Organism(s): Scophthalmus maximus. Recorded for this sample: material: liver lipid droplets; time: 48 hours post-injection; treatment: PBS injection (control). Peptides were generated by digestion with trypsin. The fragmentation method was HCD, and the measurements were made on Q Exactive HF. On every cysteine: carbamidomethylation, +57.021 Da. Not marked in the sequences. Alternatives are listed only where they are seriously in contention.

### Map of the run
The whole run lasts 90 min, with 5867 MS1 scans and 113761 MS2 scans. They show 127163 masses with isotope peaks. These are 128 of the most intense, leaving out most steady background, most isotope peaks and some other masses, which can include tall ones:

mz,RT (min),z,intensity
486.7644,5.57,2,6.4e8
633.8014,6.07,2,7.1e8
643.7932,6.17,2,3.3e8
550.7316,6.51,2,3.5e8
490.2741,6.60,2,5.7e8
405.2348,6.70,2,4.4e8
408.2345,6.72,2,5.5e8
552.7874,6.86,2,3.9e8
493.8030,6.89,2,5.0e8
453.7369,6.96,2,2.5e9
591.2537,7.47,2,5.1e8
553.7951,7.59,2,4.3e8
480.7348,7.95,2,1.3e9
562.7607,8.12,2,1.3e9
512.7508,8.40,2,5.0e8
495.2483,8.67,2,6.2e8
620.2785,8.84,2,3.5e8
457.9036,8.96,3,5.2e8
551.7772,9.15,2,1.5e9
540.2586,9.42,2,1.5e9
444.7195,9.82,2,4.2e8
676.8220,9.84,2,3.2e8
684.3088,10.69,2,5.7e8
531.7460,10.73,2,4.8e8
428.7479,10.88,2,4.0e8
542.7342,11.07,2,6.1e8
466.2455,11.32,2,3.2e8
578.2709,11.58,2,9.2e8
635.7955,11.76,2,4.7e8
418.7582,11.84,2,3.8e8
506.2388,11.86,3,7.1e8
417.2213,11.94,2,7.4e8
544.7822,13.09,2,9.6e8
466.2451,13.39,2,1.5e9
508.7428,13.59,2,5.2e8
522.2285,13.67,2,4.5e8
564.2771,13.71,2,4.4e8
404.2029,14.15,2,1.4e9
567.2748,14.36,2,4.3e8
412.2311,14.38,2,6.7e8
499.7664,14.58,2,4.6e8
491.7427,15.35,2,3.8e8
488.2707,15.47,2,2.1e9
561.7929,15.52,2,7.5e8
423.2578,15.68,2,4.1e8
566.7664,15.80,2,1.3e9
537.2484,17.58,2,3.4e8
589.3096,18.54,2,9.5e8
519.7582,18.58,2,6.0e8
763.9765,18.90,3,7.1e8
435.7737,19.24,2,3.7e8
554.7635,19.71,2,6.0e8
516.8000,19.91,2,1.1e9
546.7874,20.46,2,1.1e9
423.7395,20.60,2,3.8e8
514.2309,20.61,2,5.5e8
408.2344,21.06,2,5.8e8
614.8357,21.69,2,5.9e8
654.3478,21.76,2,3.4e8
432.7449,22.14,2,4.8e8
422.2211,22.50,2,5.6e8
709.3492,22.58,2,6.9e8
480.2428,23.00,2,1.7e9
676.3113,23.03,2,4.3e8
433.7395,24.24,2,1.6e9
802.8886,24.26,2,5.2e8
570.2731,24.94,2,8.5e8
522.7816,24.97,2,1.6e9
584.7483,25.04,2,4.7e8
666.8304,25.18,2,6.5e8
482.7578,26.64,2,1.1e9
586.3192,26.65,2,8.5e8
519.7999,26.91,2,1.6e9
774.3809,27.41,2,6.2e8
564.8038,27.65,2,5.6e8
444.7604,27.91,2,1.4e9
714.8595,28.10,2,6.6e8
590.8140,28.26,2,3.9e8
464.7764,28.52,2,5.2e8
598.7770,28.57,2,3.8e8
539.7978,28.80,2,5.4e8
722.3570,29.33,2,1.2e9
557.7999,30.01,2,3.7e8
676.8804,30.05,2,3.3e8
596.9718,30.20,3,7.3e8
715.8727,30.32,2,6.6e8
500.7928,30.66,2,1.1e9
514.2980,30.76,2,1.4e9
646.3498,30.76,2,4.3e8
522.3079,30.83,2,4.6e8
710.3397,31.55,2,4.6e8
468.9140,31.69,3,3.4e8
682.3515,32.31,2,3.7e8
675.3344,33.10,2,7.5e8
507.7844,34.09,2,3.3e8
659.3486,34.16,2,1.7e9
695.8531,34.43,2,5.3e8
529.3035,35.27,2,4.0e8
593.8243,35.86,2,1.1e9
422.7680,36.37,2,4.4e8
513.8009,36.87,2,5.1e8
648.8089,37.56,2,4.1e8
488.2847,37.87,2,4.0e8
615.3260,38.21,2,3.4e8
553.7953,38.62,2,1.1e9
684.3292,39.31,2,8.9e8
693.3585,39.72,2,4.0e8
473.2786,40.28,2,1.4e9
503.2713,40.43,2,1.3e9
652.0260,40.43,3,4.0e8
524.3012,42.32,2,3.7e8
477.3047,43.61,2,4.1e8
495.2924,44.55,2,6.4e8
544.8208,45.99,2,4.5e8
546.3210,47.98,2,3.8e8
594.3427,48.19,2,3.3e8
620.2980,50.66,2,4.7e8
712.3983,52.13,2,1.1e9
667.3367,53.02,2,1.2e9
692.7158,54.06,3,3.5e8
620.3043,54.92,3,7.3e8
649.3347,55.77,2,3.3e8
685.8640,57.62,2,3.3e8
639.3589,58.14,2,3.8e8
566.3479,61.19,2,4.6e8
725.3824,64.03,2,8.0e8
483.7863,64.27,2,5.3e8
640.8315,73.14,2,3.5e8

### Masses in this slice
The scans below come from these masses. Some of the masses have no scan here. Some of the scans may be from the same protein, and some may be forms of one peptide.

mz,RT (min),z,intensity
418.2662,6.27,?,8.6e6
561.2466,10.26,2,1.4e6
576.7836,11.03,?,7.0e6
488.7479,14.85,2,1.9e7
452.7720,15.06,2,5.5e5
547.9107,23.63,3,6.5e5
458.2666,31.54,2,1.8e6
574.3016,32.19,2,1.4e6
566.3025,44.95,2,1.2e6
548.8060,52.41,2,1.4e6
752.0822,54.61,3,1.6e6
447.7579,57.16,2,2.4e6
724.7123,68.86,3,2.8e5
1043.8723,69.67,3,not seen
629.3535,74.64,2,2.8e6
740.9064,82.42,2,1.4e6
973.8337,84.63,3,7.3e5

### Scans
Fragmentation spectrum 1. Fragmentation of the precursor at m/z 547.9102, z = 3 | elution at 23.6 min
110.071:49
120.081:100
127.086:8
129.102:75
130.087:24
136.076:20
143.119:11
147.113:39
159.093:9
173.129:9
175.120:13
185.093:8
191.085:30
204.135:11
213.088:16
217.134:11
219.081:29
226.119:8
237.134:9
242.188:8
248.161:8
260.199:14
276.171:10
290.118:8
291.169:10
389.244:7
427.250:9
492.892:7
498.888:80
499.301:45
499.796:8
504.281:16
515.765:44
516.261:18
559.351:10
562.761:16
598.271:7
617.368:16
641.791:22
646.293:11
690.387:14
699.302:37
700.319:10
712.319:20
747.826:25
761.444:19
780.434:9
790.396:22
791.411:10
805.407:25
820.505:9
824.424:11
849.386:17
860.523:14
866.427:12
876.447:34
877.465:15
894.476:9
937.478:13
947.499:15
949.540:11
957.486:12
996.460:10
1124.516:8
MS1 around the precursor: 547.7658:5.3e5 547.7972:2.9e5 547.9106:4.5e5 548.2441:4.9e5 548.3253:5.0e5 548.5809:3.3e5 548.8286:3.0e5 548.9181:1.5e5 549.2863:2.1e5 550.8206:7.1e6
ID: FPDSAGAFHYEESGK (99%)
From: Nuclear pore complex protein Nup160 (A0A8D3BDK5)
Peak labels:
y1	147.113
y2	204.135
y3	291.169
y6	712.319
y7	849.386
y8	996.460
y10	1124.516
y10^2	562.761
y11^2	598.271
y12^2	641.791
y13^2	699.302
y14^2	747.826
y14^3	498.888
b7	646.293
y1-H2O	129.102
y1-NH3	130.087
a2	217.134
immonium H	110.071
immonium F	120.081
immonium Y	136.076
Probably co-isolated: M[Oxidation]AADMAVELK, 2+, precursor 547.76. Ions: b2 219.081, y2 260.199, b3 290.118, y3 389.244, y5 559.351, y6 690.387

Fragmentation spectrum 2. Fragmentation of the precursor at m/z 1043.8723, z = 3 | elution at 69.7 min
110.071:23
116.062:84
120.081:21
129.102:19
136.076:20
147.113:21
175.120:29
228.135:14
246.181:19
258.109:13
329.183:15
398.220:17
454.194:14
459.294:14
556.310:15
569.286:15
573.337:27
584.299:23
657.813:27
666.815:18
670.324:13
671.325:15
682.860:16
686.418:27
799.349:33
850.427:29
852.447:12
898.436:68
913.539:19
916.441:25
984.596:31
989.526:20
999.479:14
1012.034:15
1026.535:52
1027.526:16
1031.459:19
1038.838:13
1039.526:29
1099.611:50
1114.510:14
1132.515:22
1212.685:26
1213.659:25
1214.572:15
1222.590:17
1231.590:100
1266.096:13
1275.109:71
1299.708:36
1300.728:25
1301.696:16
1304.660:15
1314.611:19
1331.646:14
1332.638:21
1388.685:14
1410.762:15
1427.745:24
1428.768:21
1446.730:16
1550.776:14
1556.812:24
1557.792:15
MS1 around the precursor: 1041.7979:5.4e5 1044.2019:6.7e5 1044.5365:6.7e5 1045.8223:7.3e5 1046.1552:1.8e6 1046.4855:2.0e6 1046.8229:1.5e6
ID: FIHWSTSGDTVTLQEQSLDANLLNNVVK (99%)
From: Nuclear pore complex protein Nup160 (A0A8D3BDK5)
Peak labels:
y1	147.113
y2	246.181
y4	459.294
y5	573.337
y6	686.418
y8	913.539
y9	984.596
y10	1099.611
y11	1212.685
y12	1299.708
y14	1556.812
b3	398.220
b4	584.299
b5	671.325
b8	916.441
b9	1031.459
b10	1132.515
b11	1231.590
b12	1332.638
b12^2	666.815
b22^2	1222.590
y1-H2O	129.102
y5-NH3	556.310
y13-NH3	1410.762
b8-H2O	898.436
b10-H2O	1114.510
b12-H2O	1314.611
b12-H2O^2	657.813
NL internal	228.135
QE internal	258.109
QSL internal	329.183
immonium H	110.071
immonium F	120.081

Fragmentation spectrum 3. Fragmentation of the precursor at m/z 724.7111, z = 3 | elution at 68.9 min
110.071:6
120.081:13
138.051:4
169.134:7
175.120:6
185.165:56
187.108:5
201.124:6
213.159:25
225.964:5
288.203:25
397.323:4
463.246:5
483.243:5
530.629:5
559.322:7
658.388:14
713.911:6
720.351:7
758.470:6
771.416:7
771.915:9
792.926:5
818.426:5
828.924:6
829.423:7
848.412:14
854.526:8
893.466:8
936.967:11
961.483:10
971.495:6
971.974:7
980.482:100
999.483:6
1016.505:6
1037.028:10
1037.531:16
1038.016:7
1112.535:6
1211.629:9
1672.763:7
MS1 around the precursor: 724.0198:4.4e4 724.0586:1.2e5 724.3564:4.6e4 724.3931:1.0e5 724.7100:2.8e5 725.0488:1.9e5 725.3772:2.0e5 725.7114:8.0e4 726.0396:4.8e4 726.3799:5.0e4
ID: VLSSEDDRLPVIQMWDLR (99%)
From: Protein transport protein Sec31A (SMAX5B_017035, A0A2U9B9M5)
Peak labels:
y1	175.120
y2	288.203
y5	720.351
y6	848.412
y7	961.483
y11^2	713.911
y12^2	771.416
y13^2	828.924
y14^2	893.466
y15^2	936.967
y16^2	980.482
y17^2	1037.028
b2	213.159
b11	1211.629
y16-NH3^2	971.974
a2	185.165
LS internal	201.124
y12^2 isotope	771.915
y13^2 isotope	829.423
y17^2 isotope	1037.531

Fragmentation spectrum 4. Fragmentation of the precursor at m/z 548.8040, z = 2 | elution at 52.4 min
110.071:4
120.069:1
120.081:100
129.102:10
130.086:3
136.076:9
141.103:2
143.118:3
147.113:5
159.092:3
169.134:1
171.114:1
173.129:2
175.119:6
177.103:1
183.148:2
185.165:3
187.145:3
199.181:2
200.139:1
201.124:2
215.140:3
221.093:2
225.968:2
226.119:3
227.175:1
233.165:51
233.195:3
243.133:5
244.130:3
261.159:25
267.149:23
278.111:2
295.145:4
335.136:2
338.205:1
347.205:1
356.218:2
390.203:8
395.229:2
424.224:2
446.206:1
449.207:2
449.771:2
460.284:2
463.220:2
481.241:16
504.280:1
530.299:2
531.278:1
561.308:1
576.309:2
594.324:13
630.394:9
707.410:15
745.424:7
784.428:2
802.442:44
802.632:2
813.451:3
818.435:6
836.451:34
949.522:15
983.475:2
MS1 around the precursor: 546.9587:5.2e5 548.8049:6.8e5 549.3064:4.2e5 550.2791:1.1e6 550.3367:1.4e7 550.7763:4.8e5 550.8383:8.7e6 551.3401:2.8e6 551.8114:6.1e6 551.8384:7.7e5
ID: FLELLGYNK (99%)
From: Protein transport protein Sec31A (SMAX5B_017035, A0A2U9B9M5)
Peak labels:
y1	147.113
y3	424.224
y4	481.241
y5	594.324
y6	707.410
y8	949.522
b2	261.159
b3	390.203
b7	836.451
y1-H2O	129.102
y1-NH3	130.086
y2-NH3	244.130
b7-H2O	818.435
a2	233.165
LG-CO internal	143.118
LG internal	171.114
LL-CO internal	199.181
LE-CO internal	215.140
GY internal	221.093
LL internal	227.175
LE internal	243.133
YN internal	278.111
GYN internal	335.136
LEL-H2O internal	338.205
LEL internal	356.218
immonium F	120.081
immonium Y	136.076

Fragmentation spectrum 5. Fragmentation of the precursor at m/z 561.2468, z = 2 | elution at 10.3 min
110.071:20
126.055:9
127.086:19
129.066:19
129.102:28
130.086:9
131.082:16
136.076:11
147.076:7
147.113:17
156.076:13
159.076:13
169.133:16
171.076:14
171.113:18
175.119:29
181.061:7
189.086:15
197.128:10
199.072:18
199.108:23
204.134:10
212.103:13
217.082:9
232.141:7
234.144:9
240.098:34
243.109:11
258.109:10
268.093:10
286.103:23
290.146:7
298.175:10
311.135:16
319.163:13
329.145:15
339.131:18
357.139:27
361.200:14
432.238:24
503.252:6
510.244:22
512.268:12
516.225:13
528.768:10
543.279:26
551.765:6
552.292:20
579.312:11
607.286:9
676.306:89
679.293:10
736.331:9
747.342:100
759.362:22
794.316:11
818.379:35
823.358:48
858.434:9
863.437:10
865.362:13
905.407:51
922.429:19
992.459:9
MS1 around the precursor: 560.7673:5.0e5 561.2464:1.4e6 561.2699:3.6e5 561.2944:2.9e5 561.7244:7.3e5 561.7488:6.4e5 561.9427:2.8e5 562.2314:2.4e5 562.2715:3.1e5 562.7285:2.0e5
ID: ESSAADEAWR (99%)
From: Nuclear pore complex protein Nup160 (A0A8D3BDK5)
Peak labels:
y1	175.119
y2	361.200
y3	432.238
y5	676.306
y6	747.342
y7	818.379
y8	905.407
b2	217.082
b2-H2O	199.072
b3-H2O	286.103
b4-H2O	357.139
a2	189.086
AAD internal	258.109
Probably co-isolated: TPVSEDM[Oxidation]LGR, 2+, precursor 560.77. Ions: b2 199.108, y2 232.141, b3 298.175, y5 607.286, y6 736.331, y7 823.358, y8 922.429

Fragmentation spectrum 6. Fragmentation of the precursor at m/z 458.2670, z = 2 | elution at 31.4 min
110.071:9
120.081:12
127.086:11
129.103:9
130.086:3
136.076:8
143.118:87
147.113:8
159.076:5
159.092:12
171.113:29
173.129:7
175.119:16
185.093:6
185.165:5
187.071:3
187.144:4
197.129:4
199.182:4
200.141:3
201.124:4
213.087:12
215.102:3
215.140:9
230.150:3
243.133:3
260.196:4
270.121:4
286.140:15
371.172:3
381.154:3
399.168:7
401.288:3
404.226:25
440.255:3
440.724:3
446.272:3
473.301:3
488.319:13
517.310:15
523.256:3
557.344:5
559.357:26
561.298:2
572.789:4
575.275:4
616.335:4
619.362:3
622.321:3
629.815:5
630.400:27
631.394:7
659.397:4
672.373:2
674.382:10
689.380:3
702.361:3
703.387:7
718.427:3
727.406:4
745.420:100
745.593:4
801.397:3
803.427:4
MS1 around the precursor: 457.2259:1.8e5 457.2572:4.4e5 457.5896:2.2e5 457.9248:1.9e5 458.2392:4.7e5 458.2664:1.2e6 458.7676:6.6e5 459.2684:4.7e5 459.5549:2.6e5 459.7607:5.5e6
ID: AVDAASLLR (95%)
From: Nuclear pore complex protein Nup160 (A0A8D3BDK5)
Peak labels:
y1	175.119
y3	401.288
y4	488.319
y5	559.357
y6	630.400
y7	745.420
b2	171.113
b3	286.140
y7-H2O	727.406
a2	143.118
AS internal	159.076
SL-CO internal	173.129
DA internal	187.071
SL internal	201.124
VD internal	215.102

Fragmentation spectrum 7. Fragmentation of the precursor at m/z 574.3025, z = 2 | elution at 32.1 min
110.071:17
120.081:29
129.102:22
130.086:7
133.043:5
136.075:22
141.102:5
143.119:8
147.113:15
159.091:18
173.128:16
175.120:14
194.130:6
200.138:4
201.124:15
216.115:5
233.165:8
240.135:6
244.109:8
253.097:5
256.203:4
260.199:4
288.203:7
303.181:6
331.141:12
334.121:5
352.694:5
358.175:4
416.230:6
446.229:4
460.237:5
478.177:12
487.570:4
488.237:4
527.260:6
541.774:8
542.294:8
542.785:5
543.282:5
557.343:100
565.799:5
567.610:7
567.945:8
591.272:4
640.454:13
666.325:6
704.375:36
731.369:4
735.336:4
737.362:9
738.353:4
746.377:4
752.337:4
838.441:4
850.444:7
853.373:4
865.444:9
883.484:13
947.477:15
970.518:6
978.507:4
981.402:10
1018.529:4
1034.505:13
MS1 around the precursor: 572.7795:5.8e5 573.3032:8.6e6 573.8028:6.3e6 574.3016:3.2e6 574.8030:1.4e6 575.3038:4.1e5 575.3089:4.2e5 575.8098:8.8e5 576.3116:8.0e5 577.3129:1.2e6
ID: LSGWM[Oxidation]PTAIR (99%)
From: Nuclear pore complex protein Nup160 (A0A8D3BDK5)
Peak labels:
y1	175.120
y2	288.203
y5	557.343
y6	704.375
y6^2	352.694
y8	947.477
y9	1034.505
b2	201.124
y8-CH4SO	883.484
y9-CH4SO	970.518
b3-H2O	240.135
b5-CH4SO	527.260
a2	173.128
SGW internal	331.141
SGWM[Oxidation] internal	478.177
immonium W	159.091

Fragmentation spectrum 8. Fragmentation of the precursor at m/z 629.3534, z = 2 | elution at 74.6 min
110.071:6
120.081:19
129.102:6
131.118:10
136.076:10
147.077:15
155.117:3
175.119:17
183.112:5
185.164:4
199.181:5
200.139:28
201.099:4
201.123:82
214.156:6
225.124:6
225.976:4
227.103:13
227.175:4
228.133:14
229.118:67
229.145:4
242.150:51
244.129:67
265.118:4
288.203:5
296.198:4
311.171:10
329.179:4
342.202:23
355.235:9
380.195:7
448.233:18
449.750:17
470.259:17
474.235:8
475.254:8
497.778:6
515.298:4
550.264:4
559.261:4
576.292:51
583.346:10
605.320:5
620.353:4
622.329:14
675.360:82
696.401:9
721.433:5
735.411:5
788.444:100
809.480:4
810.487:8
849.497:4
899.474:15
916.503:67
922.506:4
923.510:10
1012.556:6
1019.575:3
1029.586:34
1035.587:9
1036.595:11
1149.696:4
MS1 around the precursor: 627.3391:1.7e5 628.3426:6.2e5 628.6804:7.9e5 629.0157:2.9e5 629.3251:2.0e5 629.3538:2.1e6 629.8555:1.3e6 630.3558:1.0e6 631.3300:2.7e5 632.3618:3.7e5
ID: DILQLVQCLR (99%)
From: Nuclear pore complex protein Nup160 (A0A8D3BDK5)
Peak labels:
y1	175.119
y2	288.203
y3	448.233
y4	576.292
y5	675.360
y6	788.444
y7	916.503
y8	1029.586
y8^2	515.298
b2	229.118
b3	342.202
b4	470.259
b5	583.346
y4-NH3	559.261
y7-NH3	899.474
y8-NH3	1012.556
a2	201.123
precursor-H2O^2	620.353
IL-CO internal	199.181
VQ-CO internal	200.139
LQ-CO internal	214.156
IL internal	227.175
VQ internal	228.133
LQ internal	242.150
ILQ internal	355.235

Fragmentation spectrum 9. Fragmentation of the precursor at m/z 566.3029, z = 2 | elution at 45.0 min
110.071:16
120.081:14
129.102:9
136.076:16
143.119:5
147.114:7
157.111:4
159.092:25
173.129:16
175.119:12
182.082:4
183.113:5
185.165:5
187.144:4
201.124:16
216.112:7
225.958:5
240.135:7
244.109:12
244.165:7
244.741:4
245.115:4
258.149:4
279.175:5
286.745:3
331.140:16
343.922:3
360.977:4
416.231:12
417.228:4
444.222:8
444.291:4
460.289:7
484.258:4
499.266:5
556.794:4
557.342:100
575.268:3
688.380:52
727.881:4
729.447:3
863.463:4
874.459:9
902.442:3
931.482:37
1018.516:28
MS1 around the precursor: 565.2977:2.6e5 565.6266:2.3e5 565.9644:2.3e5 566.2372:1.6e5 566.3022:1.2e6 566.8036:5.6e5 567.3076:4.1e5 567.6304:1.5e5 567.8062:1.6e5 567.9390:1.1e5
Relative to scan 7, this peptide measures about 16.00 Da lighter. Recurring here: scan 7's b2, y1 and y5. Shifted by that mass: scan 7's y6 to 688.380, y8 to 931.482, y9 to 1018.516.
ID: LSGWMPTAIR (99%)
From: Nuclear pore complex protein Nup160 (A0A8D3BDK5)
Peak labels:
y1	175.119
y4	460.289
y5	557.342
y5^2	279.175
y6	688.380
y7	874.459
y8	931.482
y9	1018.516
b2	201.124
b3	258.149
b4	444.222
b5	575.268
y1-H2O	157.111
b2-H2O	183.113
b3-H2O	240.135
a2	173.129
a4	416.231
GW-CO internal	216.112
GW internal	244.109
SGW internal	331.140
immonium W	159.092

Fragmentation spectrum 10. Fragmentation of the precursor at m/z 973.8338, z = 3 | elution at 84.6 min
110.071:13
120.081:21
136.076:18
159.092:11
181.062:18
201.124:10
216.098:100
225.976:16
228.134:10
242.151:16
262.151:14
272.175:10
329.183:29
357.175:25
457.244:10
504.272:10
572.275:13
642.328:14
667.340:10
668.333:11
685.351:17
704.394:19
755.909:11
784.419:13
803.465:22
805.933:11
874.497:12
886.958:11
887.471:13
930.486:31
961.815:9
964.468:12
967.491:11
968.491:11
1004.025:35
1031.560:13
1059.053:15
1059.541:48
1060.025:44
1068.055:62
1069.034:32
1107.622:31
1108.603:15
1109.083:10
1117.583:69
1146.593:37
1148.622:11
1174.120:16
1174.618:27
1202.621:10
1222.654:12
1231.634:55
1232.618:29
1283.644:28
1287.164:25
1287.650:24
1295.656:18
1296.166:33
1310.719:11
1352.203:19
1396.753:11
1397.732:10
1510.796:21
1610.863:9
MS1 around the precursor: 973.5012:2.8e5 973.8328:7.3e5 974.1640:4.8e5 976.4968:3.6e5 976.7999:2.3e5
ID: SQLQDLVQFSYVNLHDEVVSIIESR picked at isotope +1 (99%)
From: Nuclear pore complex protein Nup160 (A0A8D3BDK5)
Peak labels:
y2	262.151
y4	504.272
y6	704.394
y7	803.465
y9	1031.560
y11	1283.644
y11^2	642.328
y12	1396.753
y13	1510.796
y13^2	755.909
y16^2	930.486
y17^2	1004.025
y18^2	1068.055
y19^2	1117.583
y20^2	1174.120
y21^2	1231.634
y22^2	1295.656
y23^2	1352.203
b2	216.098
b3	329.183
b4	457.244
b5	572.275
b6	685.351
b7	784.419
b9	1059.541
b10	1146.593
b15^2	886.958
y18-H2O^2	1059.053
y19-NH3^2	1109.083
y22-NH3^2	1287.164
b6-H2O	667.340
b6-NH3	668.333
precursor-H2O^3	967.491
SI internal	201.124
VQ internal	228.134
QL internal	242.151
LQD internal	357.175
immonium H	110.071
immonium F	120.081
immonium Y	136.076
y20^2 isotope	1174.618
y22^2 isotope	1296.166

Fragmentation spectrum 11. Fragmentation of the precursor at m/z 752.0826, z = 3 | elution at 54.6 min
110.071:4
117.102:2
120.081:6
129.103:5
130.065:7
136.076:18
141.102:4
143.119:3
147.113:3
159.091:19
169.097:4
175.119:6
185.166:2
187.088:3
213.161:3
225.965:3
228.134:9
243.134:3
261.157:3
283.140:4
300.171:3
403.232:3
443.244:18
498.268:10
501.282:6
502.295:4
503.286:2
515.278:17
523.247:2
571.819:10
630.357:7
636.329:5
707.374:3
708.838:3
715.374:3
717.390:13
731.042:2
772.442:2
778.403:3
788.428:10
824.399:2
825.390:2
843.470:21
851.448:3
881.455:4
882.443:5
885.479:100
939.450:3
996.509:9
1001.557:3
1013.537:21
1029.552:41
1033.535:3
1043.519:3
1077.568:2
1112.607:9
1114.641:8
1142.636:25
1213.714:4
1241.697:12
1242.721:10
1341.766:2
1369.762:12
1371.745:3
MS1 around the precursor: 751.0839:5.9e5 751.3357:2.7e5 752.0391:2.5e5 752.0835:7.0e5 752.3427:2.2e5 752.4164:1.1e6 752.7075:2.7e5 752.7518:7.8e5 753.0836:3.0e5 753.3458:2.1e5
ID: LIRPEYAWIVQPASGAVVER (99%)
From: Nuclear pore complex protein Nup160 (A0A8D3BDK5)
Peak labels:
y1	175.119
y3	403.232
y4	502.295
y6	630.357
y7	717.390
y8	788.428
y9	885.479
y9^2	443.244
y10	1013.537
y11	1112.607
b6	772.442
b7	843.470
b8	1029.552
b8^2	515.278
b9	1142.636
b9^2	571.819
b10	1241.697
b11	1369.762
y10-NH3	996.509
y10-H2O^2	498.268
a8	1001.557
a9	1114.641
a10	1213.714
a11	1341.766
PA-CO internal	141.102
PA internal	169.097
IV-CO internal	185.166
IV internal	213.161
VQ internal	228.134
WI internal	300.171
immonium Y	136.076
immonium W	159.091

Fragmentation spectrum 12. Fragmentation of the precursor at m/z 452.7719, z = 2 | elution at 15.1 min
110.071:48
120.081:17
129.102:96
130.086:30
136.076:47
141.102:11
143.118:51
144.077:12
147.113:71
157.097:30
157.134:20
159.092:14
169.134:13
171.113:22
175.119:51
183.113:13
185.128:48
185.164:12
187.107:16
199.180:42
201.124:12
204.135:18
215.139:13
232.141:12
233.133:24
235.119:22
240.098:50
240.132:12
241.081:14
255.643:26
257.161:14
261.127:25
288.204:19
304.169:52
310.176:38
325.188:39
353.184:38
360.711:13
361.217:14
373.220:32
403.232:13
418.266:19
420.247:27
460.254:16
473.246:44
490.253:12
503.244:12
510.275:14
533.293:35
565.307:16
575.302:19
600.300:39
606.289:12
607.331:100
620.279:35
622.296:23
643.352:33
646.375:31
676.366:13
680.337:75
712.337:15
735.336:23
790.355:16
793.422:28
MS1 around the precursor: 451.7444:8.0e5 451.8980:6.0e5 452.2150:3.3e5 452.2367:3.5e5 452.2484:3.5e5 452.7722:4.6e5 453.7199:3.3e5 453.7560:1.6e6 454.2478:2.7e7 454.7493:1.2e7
ID: LALPHPTR (75%); none of these (25%)
From: Nuclear pore complex protein Nup160 (A0A8D3BDK5), if the peptide is right
Peak labels:
y1	175.119
y3	373.220
y4	510.275
y4^2	255.643
y5	607.331
y5^2	304.169
y6^2	360.711
b2	185.128
a2	157.134
immonium H	110.071

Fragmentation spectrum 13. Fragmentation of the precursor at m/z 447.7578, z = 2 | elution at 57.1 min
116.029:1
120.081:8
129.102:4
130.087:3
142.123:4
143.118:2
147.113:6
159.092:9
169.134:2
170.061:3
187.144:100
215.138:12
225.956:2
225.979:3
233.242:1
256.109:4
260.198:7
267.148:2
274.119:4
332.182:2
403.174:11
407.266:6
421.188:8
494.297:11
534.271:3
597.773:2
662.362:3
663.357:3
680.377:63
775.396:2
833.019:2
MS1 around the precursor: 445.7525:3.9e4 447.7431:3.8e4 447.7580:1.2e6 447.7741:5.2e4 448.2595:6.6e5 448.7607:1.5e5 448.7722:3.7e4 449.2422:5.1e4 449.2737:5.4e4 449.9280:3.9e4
ID: TIWSFLK (99%)
From: Protein transport protein Sec31A (SMAX5B_017035, A0A2U9B9M5)
Peak labels:
y1	147.113
y2	260.198
y3	407.266
y4	494.297
y5	680.377
b2	215.138
y1-H2O	129.102
y1-NH3	130.087
y5-H2O	662.362
y5-NH3	663.357
y5-NH3^2	332.182
a2	187.144
WS-H2O internal	256.109
WS internal	274.119
WSF-H2O internal	403.174
WSF internal	421.188
IWSF internal	534.271
immonium F	120.081
immonium W	159.092

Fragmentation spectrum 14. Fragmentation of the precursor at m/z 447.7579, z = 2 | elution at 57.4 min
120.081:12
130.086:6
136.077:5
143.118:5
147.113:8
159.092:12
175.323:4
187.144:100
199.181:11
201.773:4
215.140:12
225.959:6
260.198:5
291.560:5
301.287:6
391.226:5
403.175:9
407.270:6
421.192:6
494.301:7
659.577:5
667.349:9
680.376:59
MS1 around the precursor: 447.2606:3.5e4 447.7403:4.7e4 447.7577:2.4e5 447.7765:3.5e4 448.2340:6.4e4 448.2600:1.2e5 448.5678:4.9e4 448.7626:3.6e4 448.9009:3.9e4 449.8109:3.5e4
Same precursor as scan 13 and at about the same time. The peaks in common include scan 13's b2, y1, y2, y3, y4 and y5.
ID: TIWSFLK (98%)
From: Protein transport protein Sec31A (SMAX5B_017035, A0A2U9B9M5)
Peak labels:
y1	147.113
y2	260.198
y3	407.270
y4	494.301
y5	680.376
b2	215.140
y1-NH3	130.086
a2	187.144
WSF-H2O internal	403.175
WSF internal	421.192
immonium F	120.081
immonium W	159.092

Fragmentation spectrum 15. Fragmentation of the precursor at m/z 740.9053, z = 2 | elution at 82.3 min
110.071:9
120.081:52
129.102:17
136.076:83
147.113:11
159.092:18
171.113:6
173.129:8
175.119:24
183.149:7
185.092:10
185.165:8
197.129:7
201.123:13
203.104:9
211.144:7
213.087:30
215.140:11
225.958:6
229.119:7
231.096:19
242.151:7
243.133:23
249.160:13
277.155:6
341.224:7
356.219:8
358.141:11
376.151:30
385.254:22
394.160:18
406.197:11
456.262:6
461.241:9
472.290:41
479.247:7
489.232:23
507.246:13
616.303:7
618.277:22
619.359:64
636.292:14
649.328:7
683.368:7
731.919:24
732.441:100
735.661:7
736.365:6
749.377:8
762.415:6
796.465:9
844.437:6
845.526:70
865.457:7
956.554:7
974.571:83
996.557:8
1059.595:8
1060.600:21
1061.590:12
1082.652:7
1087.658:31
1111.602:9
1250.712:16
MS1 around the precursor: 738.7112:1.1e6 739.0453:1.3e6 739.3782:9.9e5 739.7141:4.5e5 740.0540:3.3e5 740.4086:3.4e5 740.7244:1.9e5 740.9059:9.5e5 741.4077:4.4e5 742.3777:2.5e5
ID: ETYLEILFSPLR (99%)
From: Nuclear pore complex protein Nup160 (A0A8D3BDK5)
Peak labels:
y1	175.119
y3	385.254
y4	472.290
y5	619.359
y6	732.441
y7	845.526
y8	974.571
y9	1087.658
y10	1250.712
b2	231.096
b3	394.160
b4	507.246
b5	636.292
b6	749.377
y8-H2O	956.554
b2-H2O	213.087
b3-H2O	376.151
b4-H2O	489.232
b5-H2O	618.277
b7-H2O	844.437
a2	203.104
PL-CO internal	183.149
SP internal	185.092
PL internal	211.144
LE-CO internal	215.140
LE internal	243.133
YL-CO internal	249.160
YL internal	277.155
LEI internal	356.219
YLE internal	406.197
immonium F	120.081
immonium Y	136.076

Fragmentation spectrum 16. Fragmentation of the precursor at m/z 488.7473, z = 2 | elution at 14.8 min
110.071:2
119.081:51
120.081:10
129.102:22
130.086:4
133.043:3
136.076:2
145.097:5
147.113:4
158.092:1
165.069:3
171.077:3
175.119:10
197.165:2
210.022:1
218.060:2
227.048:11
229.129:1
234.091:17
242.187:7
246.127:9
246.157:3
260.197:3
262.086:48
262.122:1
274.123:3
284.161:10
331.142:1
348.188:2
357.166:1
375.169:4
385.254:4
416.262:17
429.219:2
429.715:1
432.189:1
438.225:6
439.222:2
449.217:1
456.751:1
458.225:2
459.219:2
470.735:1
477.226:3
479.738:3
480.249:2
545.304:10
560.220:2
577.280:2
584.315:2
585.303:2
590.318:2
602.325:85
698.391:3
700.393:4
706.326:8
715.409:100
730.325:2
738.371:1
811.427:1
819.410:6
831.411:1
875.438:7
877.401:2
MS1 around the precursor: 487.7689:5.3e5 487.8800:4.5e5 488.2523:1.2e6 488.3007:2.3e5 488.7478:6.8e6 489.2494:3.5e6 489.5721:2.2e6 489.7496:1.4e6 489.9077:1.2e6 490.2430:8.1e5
ID: TCLGEGLAR (99%)
From: a variant or close relative of Cytochrome P450 2F2-like (LOC118315599, A0A8D3CZF8)
Peak labels:
y1	175.119
y2	246.157
y4	416.262
y5	545.304
y6	602.325
y7	715.409
y8	875.438
y8^2	438.225
b2	262.086
b3	375.169
b4	432.189
y1-NH3	158.092
y2-NH3	229.129
y6-H2O	584.315
y6-NH3	585.303
y8-H2O^2	429.219
y8-NH3^2	429.715
a2	234.091
precursor-H2O^2	479.738
CL-CO internal	246.127
CL internal	274.123
CLG internal	331.142
immonium C(cam)	133.043

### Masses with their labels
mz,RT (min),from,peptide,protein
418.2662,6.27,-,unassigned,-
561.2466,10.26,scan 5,ESSAADEAWR,Nuclear pore complex protein Nup160 (A0A8D3BDK5)
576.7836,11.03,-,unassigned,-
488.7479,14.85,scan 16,TCLGEGLAR,a variant or close relative of Cytochrome P450 2F2-like (A0A8D3CZF8)
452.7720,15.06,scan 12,LALPHPTR (uncertain),"Nuclear pore complex protein Nup160 (A0A8D3BDK5), if the peptide is right"
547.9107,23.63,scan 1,FPDSAGAFHYEESGK,Nuclear pore complex protein Nup160 (A0A8D3BDK5)
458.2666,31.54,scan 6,AVDAASLLR,Nuclear pore complex protein Nup160 (A0A8D3BDK5)
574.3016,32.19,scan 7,LSGWM[Oxidation]PTAIR,Nuclear pore complex protein Nup160 (A0A8D3BDK5)
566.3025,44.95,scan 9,LSGWMPTAIR,Nuclear pore complex protein Nup160 (A0A8D3BDK5)
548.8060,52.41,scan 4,FLELLGYNK,Protein transport protein Sec31A (A0A2U9B9M5)
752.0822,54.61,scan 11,LIRPEYAWIVQPASGAVVER,Nuclear pore complex protein Nup160 (A0A8D3BDK5)
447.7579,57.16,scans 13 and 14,TIWSFLK,Protein transport protein Sec31A (A0A2U9B9M5)
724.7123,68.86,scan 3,VLSSEDDRLPVIQMWDLR,Protein transport protein Sec31A (A0A2U9B9M5)
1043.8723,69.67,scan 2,FIHWSTSGDTVTLQEQSLDANLLNNVVK,Nuclear pore complex protein Nup160 (A0A8D3BDK5)
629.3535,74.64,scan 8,DILQLVQCLR,Nuclear pore complex protein Nup160 (A0A8D3BDK5)
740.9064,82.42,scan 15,ETYLEILFSPLR,Nuclear pore complex protein Nup160 (A0A8D3BDK5)
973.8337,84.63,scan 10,SQLQDLVQFSYVNLHDEVVSIIESR picked at isotope +1,Nuclear pore complex protein Nup160 (A0A8D3BDK5)

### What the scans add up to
- Scans 1, 2, 5, 6, 7, 8, 9, 10, 11 and 15: 9 peptides of Nuclear pore complex protein Nup160 (A0A8D3BDK5). These scans cover residues 91-105, 114-141, 278-287, 466-477, 613-622, 1043-1067, 1134-1153, 1281-1290 and 1331-1339 of its 1435 residues. Scan 12 may belong here too.
- Scans 3, 4, 13 and 14: 3 peptides of Protein transport protein Sec31A (SMAX5B_017035, A0A2U9B9M5). These scans cover residues 249-266, 489-495 and 506-514 of its 1396 residues.